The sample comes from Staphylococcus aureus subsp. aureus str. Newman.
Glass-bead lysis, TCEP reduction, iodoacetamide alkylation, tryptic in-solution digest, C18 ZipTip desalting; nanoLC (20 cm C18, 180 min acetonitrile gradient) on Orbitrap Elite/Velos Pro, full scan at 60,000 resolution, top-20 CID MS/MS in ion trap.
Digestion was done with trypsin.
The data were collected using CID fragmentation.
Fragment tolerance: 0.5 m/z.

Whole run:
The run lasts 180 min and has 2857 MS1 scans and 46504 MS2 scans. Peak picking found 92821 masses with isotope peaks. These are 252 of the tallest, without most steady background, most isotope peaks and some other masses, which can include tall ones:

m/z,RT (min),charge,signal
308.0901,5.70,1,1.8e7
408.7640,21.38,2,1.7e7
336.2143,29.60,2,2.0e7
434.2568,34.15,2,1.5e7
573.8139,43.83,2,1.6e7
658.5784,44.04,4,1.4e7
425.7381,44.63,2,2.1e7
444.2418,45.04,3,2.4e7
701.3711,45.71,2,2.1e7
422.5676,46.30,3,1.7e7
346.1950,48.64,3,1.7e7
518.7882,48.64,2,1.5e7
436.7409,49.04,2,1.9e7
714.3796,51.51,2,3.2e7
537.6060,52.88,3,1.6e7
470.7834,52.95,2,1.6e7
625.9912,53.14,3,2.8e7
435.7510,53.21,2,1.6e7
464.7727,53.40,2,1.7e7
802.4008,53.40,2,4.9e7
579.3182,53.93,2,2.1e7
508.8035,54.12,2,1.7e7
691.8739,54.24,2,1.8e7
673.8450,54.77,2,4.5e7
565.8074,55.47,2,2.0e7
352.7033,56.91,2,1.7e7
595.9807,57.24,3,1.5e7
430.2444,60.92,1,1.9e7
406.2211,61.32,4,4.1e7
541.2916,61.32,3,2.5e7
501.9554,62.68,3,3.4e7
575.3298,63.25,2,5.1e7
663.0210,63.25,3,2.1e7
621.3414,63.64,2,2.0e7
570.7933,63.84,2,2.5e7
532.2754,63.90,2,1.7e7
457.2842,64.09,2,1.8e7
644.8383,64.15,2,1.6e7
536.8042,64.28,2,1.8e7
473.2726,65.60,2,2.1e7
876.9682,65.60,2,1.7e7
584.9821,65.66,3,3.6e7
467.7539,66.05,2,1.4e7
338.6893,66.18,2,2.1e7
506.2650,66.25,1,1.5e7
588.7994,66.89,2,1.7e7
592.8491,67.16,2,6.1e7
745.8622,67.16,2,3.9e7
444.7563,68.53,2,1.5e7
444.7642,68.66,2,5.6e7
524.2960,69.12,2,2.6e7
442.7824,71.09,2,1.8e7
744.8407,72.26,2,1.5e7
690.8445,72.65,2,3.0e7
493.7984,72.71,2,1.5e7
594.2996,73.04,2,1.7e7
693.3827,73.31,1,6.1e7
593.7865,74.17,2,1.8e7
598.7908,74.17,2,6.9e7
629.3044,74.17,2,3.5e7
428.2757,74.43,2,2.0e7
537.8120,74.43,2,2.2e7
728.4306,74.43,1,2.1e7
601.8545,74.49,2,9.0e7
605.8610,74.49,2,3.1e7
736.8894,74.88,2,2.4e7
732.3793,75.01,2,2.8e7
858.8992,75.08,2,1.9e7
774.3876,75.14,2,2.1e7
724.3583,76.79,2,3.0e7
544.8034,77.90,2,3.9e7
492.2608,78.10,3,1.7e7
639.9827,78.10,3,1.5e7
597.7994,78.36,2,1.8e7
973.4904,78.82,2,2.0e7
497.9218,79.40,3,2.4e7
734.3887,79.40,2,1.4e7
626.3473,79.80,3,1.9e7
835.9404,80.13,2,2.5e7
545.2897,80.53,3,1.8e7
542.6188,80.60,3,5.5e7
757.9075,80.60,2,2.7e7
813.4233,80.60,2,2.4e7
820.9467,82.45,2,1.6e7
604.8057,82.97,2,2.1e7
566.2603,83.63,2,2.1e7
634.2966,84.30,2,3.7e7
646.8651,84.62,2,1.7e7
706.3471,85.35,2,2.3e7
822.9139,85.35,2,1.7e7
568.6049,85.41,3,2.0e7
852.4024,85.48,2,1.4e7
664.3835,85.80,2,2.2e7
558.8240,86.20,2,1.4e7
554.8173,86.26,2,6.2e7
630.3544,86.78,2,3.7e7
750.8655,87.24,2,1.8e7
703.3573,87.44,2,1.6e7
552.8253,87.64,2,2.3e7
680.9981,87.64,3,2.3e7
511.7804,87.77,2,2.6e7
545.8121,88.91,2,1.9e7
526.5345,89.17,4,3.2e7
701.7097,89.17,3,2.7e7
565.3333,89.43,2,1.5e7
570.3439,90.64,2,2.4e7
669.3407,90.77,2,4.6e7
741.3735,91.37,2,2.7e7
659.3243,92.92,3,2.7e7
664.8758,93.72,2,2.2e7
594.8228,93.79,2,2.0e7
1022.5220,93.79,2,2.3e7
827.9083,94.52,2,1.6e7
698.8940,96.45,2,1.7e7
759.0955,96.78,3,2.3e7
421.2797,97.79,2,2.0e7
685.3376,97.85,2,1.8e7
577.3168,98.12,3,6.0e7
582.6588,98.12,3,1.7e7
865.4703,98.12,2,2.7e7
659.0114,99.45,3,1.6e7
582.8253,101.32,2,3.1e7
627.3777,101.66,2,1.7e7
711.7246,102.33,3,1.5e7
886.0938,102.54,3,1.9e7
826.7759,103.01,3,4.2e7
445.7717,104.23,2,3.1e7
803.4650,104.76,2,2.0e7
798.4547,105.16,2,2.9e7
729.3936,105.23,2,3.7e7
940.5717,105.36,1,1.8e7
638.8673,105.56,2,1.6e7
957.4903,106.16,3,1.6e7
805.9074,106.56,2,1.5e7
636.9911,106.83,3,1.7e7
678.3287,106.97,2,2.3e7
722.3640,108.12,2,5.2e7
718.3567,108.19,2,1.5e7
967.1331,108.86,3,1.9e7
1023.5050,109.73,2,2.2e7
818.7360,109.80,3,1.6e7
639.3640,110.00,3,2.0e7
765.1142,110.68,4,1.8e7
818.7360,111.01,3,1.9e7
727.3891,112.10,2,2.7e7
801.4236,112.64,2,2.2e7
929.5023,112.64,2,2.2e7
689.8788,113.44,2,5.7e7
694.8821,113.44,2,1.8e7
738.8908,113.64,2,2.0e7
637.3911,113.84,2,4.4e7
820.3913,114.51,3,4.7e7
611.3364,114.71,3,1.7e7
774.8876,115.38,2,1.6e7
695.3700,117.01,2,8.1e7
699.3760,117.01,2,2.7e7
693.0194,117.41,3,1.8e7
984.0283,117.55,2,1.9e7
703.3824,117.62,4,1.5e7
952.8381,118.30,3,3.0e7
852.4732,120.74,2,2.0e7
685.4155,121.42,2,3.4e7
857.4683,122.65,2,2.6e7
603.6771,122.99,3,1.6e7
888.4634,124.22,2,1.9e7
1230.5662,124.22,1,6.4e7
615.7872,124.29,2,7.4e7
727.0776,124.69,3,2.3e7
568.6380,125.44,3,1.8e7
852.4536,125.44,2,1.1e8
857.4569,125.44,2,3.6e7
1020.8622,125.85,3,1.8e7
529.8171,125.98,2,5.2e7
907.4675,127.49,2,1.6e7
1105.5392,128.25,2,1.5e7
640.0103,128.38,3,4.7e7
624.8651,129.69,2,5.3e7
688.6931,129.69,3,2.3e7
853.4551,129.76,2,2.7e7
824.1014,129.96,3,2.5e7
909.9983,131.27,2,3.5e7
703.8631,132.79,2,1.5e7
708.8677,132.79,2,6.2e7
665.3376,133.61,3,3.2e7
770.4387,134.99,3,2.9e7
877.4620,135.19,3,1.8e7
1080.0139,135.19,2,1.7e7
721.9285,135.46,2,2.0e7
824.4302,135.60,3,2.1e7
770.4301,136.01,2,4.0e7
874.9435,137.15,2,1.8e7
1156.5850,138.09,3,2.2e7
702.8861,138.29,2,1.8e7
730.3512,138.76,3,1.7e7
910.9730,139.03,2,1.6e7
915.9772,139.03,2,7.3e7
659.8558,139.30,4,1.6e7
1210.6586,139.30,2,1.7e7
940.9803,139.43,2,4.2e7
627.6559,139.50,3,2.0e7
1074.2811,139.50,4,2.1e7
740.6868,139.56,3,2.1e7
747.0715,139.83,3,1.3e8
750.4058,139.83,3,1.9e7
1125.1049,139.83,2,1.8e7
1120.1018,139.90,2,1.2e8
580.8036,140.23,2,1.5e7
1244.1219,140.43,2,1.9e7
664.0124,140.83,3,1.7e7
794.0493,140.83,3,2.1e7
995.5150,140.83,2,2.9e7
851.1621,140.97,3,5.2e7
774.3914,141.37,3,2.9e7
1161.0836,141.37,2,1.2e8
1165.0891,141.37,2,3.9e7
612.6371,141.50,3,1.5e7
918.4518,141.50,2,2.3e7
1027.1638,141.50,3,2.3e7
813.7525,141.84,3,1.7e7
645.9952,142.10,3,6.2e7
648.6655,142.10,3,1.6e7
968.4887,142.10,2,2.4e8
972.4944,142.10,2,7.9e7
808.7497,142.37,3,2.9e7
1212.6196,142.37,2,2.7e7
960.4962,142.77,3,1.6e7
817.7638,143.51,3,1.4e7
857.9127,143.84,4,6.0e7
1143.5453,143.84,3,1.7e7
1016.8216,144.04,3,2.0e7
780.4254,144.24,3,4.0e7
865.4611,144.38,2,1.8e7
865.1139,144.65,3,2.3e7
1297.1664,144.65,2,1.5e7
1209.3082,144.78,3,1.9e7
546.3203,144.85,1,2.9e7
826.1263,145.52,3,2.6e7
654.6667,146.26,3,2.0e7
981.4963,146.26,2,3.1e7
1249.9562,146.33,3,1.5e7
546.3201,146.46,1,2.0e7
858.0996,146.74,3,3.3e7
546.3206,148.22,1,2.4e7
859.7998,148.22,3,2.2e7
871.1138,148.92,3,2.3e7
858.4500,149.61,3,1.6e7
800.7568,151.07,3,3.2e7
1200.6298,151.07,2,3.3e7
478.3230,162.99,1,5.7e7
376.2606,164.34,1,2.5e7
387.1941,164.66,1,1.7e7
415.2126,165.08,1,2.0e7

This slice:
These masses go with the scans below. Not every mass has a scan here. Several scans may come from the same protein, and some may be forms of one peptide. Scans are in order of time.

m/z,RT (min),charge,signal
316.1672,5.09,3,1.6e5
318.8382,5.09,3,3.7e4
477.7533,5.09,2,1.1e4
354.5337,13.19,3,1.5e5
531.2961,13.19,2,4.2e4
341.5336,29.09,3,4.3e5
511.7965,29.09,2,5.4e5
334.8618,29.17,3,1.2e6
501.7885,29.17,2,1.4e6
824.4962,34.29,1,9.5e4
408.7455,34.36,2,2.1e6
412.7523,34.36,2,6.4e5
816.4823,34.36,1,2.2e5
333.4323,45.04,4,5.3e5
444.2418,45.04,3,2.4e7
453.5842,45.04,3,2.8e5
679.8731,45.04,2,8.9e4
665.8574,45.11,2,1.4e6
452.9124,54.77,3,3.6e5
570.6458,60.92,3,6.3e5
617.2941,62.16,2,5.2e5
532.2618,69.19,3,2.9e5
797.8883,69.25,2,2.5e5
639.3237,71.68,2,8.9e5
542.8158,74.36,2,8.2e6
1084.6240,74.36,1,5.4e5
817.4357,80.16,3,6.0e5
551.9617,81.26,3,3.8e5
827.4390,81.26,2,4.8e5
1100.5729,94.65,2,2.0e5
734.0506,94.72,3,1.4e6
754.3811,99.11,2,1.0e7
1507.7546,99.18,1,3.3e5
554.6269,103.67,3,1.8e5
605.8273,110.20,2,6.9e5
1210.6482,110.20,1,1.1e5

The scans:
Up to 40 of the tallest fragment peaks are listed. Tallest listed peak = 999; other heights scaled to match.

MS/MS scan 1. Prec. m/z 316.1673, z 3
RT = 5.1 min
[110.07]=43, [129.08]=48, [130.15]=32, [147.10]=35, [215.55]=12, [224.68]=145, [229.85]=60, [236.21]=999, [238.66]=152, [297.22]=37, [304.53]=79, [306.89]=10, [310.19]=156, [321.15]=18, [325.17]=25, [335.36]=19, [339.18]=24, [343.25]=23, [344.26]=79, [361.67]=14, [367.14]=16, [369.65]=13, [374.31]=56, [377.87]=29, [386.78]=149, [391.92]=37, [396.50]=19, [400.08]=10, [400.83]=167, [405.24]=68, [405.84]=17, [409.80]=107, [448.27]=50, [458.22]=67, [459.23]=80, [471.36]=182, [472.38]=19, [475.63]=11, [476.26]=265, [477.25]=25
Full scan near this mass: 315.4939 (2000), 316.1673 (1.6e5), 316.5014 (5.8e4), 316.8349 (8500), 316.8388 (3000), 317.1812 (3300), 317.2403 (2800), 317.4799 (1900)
Call: HSNHPGGIK [99%]
Peak annotations: 236.21 [y5++], 476.26 [b4], 471.36 [y5], 400.83 [b8++], 310.19 [parent-H2O+++], 238.66 [b4++], 459.23 [b4-NH3], 344.26 [b7++], 405.24 [y8++], 458.22 [b4-H2O], 374.31 [y4], 147.10 [y1], 477.25 [b4 M+1], 339.18 [b3], 472.38 [y5 M+1]

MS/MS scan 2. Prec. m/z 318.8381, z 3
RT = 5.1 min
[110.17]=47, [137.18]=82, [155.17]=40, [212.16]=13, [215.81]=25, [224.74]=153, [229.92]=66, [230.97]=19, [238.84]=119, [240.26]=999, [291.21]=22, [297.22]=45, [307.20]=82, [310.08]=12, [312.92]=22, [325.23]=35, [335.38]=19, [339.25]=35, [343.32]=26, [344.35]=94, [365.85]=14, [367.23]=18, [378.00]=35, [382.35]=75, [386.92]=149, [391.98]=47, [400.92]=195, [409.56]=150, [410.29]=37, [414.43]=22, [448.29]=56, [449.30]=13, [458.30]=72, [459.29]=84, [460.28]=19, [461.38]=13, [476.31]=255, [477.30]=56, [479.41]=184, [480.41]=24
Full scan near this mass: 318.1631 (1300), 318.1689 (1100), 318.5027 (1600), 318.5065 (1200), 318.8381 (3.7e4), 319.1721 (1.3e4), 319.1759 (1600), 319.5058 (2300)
Against scan 1, this peptide measures about 8.01 Da heavier. Recurring here: scan 1's b3, b4, b4++, b7++ and b8++. Moved by the same mass, divided by the ion's charge: scan 1's y1 to 155.17, y4 to 382.35, y5 to 479.41, y5++ to 240.26, y8++ to 409.56.
Call: HSNHPGGIK(+8) [99%]
Peak annotations: 240.26 [y5++], 476.31 [b4], 400.92 [b8++], 479.41 [y5], 409.56 [y8++], 238.84 [b4++], 344.35 [b7++], 459.29 [b4-NH3], 137.18 [y1-H2O], 382.35 [y4], 458.30 [b4-H2O], 477.30 [b4 M+1], 155.17 [y1], 325.23 [y3], 339.25 [b3], 480.41 [y5 M+1], 460.28 [b4-NH3 M+1]

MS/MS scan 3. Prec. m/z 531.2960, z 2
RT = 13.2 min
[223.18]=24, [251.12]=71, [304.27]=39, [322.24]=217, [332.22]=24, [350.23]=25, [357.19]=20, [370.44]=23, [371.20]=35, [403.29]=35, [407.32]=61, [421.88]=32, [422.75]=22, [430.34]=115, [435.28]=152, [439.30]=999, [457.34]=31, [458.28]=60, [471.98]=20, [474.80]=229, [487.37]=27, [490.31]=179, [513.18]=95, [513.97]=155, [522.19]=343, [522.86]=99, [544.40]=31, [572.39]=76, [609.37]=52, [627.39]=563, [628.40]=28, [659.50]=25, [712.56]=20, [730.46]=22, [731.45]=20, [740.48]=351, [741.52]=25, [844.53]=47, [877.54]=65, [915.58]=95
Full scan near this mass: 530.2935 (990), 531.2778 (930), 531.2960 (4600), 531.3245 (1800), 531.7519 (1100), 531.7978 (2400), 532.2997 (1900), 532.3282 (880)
Call: IAHLHSANAK [99%]
Peak annotations: 439.30 [y8++], 627.39 [y6], 740.48 [y7], 522.19 [parent-H2O++], 474.80 [y9++], 322.24 [b3], 490.31 [y5], 435.28 [b4], 430.34 [y8-H2O++], 915.58 [b9], 572.39 [b5], 877.54 [y8], 407.32 [a4], 609.37 [y6-H2O], 844.53 [b8], 304.27 [b3-H2O], 403.29 [y4], 544.40 [a5], 628.40 [y6 M+1], 659.50 [b6], 741.52 [y7 M+1], 332.22 [y3], 730.46 [b7], 712.56 [b7-H2O]

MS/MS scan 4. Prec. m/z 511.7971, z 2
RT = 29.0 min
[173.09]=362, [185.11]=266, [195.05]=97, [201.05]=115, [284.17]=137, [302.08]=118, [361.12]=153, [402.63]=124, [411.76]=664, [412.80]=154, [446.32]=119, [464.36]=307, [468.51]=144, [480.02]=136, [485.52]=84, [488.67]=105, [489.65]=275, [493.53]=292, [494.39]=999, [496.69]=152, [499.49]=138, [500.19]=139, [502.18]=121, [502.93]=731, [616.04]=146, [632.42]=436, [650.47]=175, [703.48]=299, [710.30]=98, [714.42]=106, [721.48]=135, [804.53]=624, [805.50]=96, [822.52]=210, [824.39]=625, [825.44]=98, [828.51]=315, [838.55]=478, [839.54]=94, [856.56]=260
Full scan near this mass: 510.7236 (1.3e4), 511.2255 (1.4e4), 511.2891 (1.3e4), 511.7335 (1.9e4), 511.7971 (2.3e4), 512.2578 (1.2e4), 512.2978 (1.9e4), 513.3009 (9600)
Call: SITAGELR(+10)R(+10) [99%]
Peak annotations: 502.93 [parent-H2O++], 411.76 [y7++], 838.55 [b8], 173.09 [a2], 464.36 [y3], 703.48 [y6-H2O], 185.11 [y1], 822.52 [y7], 650.47 [y5], 468.51 [y8++], 284.17 [b3-H2O], 721.48 [y6], 446.32 [y3-H2O], 302.08 [b3], 201.05 [b2], 839.54 [b8 M+1]

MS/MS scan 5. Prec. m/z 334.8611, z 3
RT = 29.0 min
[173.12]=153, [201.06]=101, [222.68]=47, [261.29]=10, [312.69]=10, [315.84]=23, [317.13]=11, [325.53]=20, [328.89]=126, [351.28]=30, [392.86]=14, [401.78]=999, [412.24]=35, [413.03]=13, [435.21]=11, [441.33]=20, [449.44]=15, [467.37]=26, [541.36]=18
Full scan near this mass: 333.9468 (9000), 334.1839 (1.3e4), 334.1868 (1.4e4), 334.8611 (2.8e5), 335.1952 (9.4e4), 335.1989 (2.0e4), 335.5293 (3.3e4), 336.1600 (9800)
Call: SITAGELRR [99%]
Peak annotations: 401.78 [y7++], 173.12 [a2], 328.89 [parent-H2O+++], 201.06 [b2], 222.68 [y3++], 412.24 [b5-H2O], 351.28 [y6++], 315.84 [y5++]

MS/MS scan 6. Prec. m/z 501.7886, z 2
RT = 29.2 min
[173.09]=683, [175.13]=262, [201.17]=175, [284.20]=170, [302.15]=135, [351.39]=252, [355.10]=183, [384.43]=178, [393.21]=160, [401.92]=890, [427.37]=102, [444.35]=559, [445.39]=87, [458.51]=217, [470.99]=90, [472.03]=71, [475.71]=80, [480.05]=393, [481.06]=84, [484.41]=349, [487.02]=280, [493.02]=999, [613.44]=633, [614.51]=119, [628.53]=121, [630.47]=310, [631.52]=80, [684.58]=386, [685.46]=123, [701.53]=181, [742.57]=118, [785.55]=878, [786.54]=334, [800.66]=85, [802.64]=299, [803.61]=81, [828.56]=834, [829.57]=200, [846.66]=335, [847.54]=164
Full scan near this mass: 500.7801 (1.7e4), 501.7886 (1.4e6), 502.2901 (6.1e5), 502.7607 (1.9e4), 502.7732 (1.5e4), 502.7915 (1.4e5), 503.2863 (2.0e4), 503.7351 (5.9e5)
Same neutral mass as scan 5, in a different charge state and at about the same time. Shared peaks include scan 5's b2, y6++ and y7++.
Call: SITAGELRR [99%]
Peak annotations: 493.02 [parent-H2O++], 401.92 [y7++], 828.56 [b8], 173.09 [a2], 444.35 [y3], 630.47 [y5], 802.64 [y7], 175.13 [y1], 351.39 [y6++], 458.51 [y8++], 829.57 [b8 M+1], 701.53 [y6], 201.17 [b2], 284.20 [b3-H2O], 302.15 [b3], 427.37 [y3-NH3], 445.39 [y3 M+1], 803.61 [y7 M+1], 631.52 [y5 M+1]

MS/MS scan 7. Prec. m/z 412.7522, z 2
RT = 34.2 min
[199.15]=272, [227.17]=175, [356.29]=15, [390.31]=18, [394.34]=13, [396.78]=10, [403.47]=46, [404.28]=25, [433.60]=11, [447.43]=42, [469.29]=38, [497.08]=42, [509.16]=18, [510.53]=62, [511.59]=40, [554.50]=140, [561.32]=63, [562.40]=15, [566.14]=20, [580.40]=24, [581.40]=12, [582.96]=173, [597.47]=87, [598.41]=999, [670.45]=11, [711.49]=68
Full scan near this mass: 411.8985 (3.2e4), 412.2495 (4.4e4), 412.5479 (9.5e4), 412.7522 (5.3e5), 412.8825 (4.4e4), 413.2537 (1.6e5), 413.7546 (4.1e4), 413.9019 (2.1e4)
Call: LIENSIK(+8) [99%]
Peak annotations: 598.41 [y5], 199.15 [a2], 227.17 [b2], 711.49 [y6], 469.29 [y4], 580.40 [y5-H2O], 356.29 [b3], 670.45 [b6]

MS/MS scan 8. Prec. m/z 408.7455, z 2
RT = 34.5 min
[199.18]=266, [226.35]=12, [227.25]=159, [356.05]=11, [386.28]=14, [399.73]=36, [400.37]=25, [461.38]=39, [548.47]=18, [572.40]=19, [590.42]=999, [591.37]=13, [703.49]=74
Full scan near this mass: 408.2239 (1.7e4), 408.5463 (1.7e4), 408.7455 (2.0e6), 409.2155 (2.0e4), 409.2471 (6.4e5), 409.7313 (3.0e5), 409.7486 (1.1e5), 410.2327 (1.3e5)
Compared with scan 7, the neutral mass is about 8.01 Da lighter. Shared peaks include scan 7's b2. Moved by the same mass: scan 7's y4 to 461.38, y5 to 590.42, y6 to 703.49.
Call: LIENSIK [95%]
Peak annotations: 590.42 [y5], 199.18 [a2], 227.25 [b2], 703.49 [y6], 461.38 [y4], 399.73 [parent-H2O++], 572.40 [y5-H2O], 591.37 [y5 M+1]

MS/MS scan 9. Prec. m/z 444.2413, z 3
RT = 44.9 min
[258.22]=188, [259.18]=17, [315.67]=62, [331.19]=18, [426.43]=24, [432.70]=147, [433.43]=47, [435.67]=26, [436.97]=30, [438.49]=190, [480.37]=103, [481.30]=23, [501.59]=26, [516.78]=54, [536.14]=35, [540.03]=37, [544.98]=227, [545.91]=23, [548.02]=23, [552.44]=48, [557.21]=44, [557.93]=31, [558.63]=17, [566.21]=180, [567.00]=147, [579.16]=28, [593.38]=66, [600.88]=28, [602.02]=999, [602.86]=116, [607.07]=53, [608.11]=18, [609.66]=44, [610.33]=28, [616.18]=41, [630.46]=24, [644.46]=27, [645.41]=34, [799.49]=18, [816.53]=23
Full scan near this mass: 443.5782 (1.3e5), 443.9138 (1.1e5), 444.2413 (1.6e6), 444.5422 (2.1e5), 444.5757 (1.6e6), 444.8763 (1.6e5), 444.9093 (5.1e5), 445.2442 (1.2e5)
Call: KNESLEDALRR [99%]
Peak annotations: 602.02 [y10++], 544.98 [y9++], 438.49 [parent-H2O+++], 258.22 [y4++], 480.37 [y8++], 315.67 [y5++], 436.97 [y7++], 630.46 [y5], 816.53 [b7], 331.19 [y2]

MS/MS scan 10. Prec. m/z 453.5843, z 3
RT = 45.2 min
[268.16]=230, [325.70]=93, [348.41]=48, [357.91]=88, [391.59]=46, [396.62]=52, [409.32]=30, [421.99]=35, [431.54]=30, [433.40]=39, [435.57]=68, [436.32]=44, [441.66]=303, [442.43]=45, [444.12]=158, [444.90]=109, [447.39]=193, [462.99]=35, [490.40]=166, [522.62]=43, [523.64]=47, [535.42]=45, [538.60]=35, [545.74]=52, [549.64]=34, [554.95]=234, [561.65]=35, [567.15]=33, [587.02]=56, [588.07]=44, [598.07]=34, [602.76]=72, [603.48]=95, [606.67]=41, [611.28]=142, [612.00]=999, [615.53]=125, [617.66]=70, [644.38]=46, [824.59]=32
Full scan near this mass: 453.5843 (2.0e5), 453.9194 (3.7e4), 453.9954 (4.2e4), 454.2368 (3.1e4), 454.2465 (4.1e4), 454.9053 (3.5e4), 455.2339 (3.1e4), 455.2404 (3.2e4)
Call: K(+8)NESLEDALR(+10)R(+10) [99%]
Peak annotations: 612.00 [y10++], 554.95 [y9++], 268.16 [y4++], 490.40 [y8++], 325.70 [y5++], 535.42 [y4]

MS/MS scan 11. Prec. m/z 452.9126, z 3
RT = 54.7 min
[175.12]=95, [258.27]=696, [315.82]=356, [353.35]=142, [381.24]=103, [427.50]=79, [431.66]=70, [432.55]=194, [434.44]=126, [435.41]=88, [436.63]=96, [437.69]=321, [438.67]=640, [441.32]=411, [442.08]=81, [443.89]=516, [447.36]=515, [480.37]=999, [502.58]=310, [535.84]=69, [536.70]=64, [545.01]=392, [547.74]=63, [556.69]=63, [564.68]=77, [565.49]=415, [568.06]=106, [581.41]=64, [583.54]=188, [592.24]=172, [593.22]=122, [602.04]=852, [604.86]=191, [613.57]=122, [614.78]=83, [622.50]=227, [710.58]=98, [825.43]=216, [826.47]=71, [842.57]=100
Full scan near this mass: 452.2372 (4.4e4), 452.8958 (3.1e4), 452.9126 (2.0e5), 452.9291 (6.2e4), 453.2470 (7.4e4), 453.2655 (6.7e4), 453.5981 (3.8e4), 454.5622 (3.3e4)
Relative to scan 9, this peptide measures about 26.01 Da heavier. Recurring here: that scan's y4++, y5++, y7++, y8++, y9++ and y10++. Shifted by that mass: that scan's b7 to 842.57.
Call: (+26)-KNESLEDALRR [85%]; or none of these [15%]
Peak annotations: 480.37 [y8++], 602.04 [y10++], 258.27 [y4++], 545.01 [y9++], 315.82 [y5++], 592.24 [b10++], 381.24 [b3-NH3], 842.57 [b7], 436.63 [y7++], 175.12 [y1], 535.84 [y9-H2O++], 581.41 [b5-NH3]

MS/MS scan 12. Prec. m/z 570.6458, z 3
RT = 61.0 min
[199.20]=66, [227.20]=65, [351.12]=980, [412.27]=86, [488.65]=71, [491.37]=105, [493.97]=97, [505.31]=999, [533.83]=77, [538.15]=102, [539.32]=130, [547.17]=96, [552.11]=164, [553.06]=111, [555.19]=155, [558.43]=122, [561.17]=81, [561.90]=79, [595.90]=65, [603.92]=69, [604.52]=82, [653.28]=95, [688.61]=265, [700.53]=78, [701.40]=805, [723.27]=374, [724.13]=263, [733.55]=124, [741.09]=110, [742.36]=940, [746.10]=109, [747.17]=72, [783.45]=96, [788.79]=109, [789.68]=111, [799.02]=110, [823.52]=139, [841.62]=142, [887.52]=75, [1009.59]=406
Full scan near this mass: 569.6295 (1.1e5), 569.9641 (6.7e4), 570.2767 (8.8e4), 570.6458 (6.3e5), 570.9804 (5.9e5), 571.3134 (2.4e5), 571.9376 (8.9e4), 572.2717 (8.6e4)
Call: MVNNKIVPIDPINDK [45%]; or none of these [55%]
Peak annotations: 505.31 [b9++], 351.12 [b6++ or y6++], 701.40 [y6], 1009.59 [b9], 493.97 [y13+++], 700.53 [b6]

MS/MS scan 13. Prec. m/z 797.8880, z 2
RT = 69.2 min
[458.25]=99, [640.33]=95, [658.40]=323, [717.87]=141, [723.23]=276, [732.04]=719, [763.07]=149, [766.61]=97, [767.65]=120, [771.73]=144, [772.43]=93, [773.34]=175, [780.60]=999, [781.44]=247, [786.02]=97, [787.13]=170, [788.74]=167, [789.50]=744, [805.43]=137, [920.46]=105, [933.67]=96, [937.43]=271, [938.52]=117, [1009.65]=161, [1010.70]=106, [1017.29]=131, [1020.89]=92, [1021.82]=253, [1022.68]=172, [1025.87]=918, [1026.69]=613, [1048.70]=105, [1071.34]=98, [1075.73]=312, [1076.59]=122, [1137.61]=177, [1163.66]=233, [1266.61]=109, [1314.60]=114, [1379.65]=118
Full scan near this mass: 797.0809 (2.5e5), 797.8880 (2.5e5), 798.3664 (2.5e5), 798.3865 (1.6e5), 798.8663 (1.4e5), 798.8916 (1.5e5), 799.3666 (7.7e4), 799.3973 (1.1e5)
Call: SKLESLFKDDNGGAN [99%]
Peak annotations: 732.04 [b14++], 658.40 [b6], 937.43 [y9], 1163.66 [b10], 1137.61 [y11], 773.34 [y8-NH3], 788.74 [parent-H2O++], 805.43 [b7], 1379.65 [y13], 938.52 [y9 M+1], 1266.61 [y12], 1048.70 [b9], 458.25 [b4], 933.67 [b8], 640.33 [b6-H2O]

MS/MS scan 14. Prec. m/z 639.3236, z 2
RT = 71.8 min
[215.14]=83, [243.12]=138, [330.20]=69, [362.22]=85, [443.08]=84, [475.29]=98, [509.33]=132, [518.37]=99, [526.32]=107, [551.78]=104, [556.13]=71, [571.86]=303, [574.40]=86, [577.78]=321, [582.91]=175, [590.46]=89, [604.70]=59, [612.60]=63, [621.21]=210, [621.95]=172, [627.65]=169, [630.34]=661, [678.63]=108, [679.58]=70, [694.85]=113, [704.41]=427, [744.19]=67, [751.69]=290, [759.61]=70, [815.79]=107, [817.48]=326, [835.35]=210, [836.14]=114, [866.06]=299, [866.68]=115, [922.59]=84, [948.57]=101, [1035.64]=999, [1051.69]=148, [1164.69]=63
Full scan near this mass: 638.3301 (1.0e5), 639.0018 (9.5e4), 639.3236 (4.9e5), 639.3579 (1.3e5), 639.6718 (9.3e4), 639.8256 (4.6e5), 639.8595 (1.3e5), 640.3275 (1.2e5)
Call: IESMLNDINTK [99%]
Peak annotations: 1035.64 [y9], 630.34 [parent-H2O++], 704.41 [y6], 817.48 [y7], 582.91 [y10++], 243.12 [b2], 509.33 [y9-H2O++], 948.57 [y8], 518.37 [y9++], 475.29 [y4], 590.46 [y5], 574.40 [b5], 362.22 [y3], 215.14 [a2], 330.20 [b3], 1164.69 [y10]

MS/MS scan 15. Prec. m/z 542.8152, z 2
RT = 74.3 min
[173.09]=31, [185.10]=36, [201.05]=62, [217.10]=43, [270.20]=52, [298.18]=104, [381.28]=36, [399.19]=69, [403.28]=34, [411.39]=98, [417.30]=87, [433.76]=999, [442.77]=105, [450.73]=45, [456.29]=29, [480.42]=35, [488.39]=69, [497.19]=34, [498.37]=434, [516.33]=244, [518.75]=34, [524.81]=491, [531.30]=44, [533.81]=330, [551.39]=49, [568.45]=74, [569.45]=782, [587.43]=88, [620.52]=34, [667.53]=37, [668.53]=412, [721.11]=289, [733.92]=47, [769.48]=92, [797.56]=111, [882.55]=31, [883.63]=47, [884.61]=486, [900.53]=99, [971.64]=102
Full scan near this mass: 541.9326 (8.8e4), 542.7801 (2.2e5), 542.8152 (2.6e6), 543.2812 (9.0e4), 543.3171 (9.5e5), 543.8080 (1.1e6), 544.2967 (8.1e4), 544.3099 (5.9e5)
Call: LSSEVASILR(+10) [99%]
Peak annotations: 569.45 [y5], 884.61 [y8], 498.37 [y4], 668.53 [y6], 533.81 [parent-H2O++], 516.33 [b5], 797.56 [y7], 442.77 [y8++], 298.18 [y2], 971.64 [y9], 900.53 [b9], 411.39 [y3], 769.48 [b8-H2O], 587.43 [b6], 417.30 [b4], 488.39 [a5], 201.05 [b2], 270.20 [b3-H2O], 551.39 [y5-H2O], 185.10 [y1], 480.42 [y4-H2O], 173.09 [a2], 882.55 [b9-H2O]

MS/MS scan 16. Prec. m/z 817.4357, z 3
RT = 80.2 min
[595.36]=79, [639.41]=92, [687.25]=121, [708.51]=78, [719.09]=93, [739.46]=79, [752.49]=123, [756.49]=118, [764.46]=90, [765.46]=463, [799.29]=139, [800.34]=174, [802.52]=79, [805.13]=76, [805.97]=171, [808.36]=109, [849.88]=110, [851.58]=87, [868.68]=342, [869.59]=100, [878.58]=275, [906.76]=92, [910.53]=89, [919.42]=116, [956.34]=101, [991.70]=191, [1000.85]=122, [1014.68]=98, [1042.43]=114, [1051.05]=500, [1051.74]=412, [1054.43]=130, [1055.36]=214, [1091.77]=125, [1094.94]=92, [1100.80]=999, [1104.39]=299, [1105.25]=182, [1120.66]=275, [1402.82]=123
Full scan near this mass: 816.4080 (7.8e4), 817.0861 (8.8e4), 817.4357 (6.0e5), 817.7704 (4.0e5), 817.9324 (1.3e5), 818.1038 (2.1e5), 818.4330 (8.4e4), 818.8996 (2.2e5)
Call: NK(+8)VTYTPHVDTGDYVIVINASK(+8) [99%]
Peak annotations: 1100.80 [y20++], 1051.05 [y19++], 868.68 [y16++], 991.70 [y18-H2O++], 800.34 [b14++], 1091.77 [y20-H2O++], 752.49 [y7], 1402.82 [y13], 1000.85 [y18++], 919.42 [y17++], 849.88 [b15++], 956.34 [b17++], 1014.68 [y9], 719.09 [b13++], 639.41 [y6], 906.76 [b16++], 851.58 [y8]

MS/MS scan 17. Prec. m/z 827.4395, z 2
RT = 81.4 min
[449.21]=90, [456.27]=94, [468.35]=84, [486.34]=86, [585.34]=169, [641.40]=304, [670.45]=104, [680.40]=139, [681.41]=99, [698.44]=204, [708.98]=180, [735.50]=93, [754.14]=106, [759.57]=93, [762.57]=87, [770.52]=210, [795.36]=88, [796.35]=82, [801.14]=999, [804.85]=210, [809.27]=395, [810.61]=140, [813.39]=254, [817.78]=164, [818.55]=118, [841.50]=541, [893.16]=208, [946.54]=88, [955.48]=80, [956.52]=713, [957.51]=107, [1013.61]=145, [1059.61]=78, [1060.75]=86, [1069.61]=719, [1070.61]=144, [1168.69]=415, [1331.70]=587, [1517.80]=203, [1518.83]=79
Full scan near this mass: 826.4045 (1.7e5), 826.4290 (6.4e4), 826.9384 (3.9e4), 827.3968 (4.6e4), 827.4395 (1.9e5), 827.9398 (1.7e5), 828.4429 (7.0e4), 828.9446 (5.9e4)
Call: K(+8)WYVIDAEGQTLGR(+10) [99%]
Peak annotations: 1069.61 [y10], 956.52 [y9], 1331.70 [y12], 841.50 [y8], 1168.69 [y11], 641.40 [y6], 813.39 [b6], 770.52 [y7], 698.44 [b5], 1517.80 [y13], 585.34 [b4], 1013.61 [b8], 1070.61 [b9], 680.40 [b5-H2O], 957.51 [y9 M+1], 670.45 [a5], 456.27 [y4], 759.57 [y13++], 735.50 [b13++], 795.36 [b6-H2O], 486.34 [b3], 468.35 [b3-H2O], 1518.83 [y13 M+1]

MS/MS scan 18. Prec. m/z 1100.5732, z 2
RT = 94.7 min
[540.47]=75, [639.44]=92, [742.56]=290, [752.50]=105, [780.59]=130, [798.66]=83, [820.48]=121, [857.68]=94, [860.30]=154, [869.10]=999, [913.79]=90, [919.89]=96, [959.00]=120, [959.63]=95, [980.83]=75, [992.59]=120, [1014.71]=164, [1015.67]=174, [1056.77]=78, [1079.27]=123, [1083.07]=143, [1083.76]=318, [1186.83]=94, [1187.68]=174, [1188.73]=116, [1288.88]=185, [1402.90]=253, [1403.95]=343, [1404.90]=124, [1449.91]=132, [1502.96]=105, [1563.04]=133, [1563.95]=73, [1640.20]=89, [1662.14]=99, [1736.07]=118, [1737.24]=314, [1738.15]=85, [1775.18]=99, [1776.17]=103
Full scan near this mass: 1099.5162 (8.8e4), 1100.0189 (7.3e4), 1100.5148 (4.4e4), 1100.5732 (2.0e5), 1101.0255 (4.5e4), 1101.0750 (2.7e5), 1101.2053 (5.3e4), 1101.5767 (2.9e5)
Compared with scan 16, the neutral mass is about 250.15 Da lighter. Shared peaks include that scan's y6, y7 and y13.
Call: VTYTPHVDTGDYVIVINASK(+8) [90%]
Peak annotations: 742.56 [y14-H2O++], 1402.90 [y13], 1014.71 [y9 or b9], 780.59 [b7-H2O], 1736.07 [y16], 752.50 [y7], 1186.83 [y11], 639.44 [y6], 798.66 [b7], 540.47 [y5]

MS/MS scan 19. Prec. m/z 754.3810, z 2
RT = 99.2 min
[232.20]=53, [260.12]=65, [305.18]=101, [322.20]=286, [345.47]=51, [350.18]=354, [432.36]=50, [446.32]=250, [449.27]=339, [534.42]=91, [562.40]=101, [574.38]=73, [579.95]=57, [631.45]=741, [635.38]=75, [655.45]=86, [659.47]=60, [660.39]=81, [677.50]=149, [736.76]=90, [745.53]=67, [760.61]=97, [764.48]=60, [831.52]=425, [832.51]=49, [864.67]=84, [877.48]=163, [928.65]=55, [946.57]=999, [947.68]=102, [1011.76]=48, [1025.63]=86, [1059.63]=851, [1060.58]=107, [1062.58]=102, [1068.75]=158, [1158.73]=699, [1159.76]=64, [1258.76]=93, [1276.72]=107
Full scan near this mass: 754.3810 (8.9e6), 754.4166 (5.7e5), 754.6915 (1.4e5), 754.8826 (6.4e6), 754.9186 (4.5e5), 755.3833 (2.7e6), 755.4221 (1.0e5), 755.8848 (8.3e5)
Call: WYVIDAEGQTLGR [99%]
Peak annotations: 946.57 [y9], 1059.63 [y10], 631.45 [y6], 1158.73 [y11], 831.52 [y8], 350.18 [b2], 449.27 [b3], 322.20 [a2], 446.32 [y4], 877.48 [b7], 677.50 [b5], 1060.58 [y10 M+1], 1276.72 [b11], 1062.58 [b9], 947.68 [y9 M+1], 562.40 [b4], 760.61 [y7], 1258.76 [b11-H2O], 534.42 [a4], 660.39 [b5-NH3], 574.38 [y5], 745.53 [parent-H2O++], 1159.76 [y11 M+1], 659.47 [b5-H2O], 579.95 [y11++], 928.65 [y9-H2O], 232.20 [y2], 345.47 [y3], 432.36 [b3-NH3], 832.51 [y8 M+1]

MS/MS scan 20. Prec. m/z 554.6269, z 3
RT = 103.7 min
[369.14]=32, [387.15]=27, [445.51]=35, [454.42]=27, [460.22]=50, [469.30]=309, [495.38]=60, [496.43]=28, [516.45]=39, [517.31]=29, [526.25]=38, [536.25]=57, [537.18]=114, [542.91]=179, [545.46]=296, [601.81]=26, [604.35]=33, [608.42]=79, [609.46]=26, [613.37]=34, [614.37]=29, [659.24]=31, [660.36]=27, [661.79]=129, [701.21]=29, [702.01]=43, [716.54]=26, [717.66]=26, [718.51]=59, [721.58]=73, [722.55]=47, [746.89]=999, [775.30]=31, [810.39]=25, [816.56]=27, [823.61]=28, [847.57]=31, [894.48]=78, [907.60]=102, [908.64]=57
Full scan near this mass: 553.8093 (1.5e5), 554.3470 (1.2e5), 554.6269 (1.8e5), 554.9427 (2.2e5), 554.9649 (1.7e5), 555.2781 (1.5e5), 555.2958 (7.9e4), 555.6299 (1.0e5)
Call: not identified

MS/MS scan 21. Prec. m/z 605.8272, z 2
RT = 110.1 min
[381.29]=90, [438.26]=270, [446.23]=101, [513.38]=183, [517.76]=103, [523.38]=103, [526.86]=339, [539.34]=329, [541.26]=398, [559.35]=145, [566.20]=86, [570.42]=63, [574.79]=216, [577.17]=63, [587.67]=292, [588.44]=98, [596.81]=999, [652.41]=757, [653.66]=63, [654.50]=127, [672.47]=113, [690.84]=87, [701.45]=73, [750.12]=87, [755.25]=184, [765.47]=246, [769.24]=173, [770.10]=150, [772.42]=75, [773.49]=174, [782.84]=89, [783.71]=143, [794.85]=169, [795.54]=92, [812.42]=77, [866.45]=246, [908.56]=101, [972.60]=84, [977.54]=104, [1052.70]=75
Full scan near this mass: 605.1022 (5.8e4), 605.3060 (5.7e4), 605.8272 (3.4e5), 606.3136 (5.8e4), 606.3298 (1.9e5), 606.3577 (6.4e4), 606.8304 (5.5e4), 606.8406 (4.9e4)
Call: GTWTILTGFSK [99%]
Peak annotations: 596.81 [parent-H2O++], 652.41 [y6], 541.26 [b5-H2O], 526.86 [y9++], 539.34 [y5], 438.26 [y4], 866.45 [y8], 765.47 [y7], 773.49 [b7], 559.35 [b5], 654.50 [b6-H2O], 672.47 [b6], 977.54 [b9], 446.23 [b4], 381.29 [y3], 812.42 [b8-H2O], 1052.70 [y9], 577.17 [y10++]

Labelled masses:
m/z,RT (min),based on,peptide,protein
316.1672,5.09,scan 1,HSNHPGGIK,rplM
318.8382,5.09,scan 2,HSNHPGGIK(+8),rplM
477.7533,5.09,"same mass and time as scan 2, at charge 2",HSNHPGGIK(+8),rplM
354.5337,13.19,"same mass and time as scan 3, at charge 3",IAHLHSANAK,Uncharacterized protein (A0A0H3K7P7)
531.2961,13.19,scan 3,IAHLHSANAK,Uncharacterized protein (A0A0H3K7P7)
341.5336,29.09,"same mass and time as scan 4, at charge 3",SITAGELR(+10)R(+10),rplM
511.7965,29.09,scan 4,SITAGELR(+10)R(+10),rplM
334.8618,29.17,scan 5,SITAGELRR,rplM
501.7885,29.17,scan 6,SITAGELRR,rplM
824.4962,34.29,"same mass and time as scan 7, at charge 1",LIENSIK(+8),rplM
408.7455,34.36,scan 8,LIENSIK,rplM
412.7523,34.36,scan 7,LIENSIK(+8),rplM
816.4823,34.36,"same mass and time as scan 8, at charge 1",LIENSIK,rplM
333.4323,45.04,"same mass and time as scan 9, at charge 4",KNESLEDALRR,rpsU
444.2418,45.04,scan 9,KNESLEDALRR,rpsU
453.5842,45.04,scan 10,K(+8)NESLEDALR(+10)R(+10),rpsU
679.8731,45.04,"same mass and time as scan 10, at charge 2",K(+8)NESLEDALR(+10)R(+10),rpsU
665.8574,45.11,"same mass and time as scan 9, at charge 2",KNESLEDALRR,rpsU
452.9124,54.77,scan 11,(+26)-KNESLEDALRR,rpsU
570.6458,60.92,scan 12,MVNNKIVPIDPINDK (only a guess),"a variant or close relative of lpl9nm, if the peptide is right"
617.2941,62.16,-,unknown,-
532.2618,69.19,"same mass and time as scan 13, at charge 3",SKLESLFKDDNGGAN,Uncharacterized protein (A0A0H3KAC7)
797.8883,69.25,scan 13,SKLESLFKDDNGGAN,Uncharacterized protein (A0A0H3KAC7)
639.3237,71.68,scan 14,IESMLNDINTK,Uncharacterized protein (A0A0H3KAC7)
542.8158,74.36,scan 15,LSSEVASILR(+10),rplM
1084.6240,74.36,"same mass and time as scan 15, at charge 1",LSSEVASILR(+10),rplM
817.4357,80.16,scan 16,NK(+8)VTYTPHVDTGDYVIVINASK(+8),rplM
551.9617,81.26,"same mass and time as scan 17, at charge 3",K(+8)WYVIDAEGQTLGR(+10),rplM
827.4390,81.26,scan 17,K(+8)WYVIDAEGQTLGR(+10),rplM
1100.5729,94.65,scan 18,VTYTPHVDTGDYVIVINASK(+8),rplM
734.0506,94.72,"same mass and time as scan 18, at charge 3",VTYTPHVDTGDYVIVINASK(+8),rplM
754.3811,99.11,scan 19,WYVIDAEGQTLGR,rplM
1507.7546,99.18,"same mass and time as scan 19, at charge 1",WYVIDAEGQTLGR,rplM
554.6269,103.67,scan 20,unknown,-
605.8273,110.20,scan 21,GTWTILTGFSK,lpl9nm
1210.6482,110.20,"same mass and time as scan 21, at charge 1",GTWTILTGFSK,lpl9nm

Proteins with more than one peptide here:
- Scans 1, 2, 4, 5, 6, 7, 8, 15, 16, 17, 18 and 19: 8 peptides of Large ribosomal subunit protein uL13 (rplM, A6QJ60). These scans cover residues 15-38, 41-62, 78-95 and 101-107 of its 145 residues.
- Scans 13 and 14: 2 peptides of Uncharacterized protein (NWMN_2332, A0A0H3KAC7). These scans cover residues 189-199 and 205-219 of its 219 residues.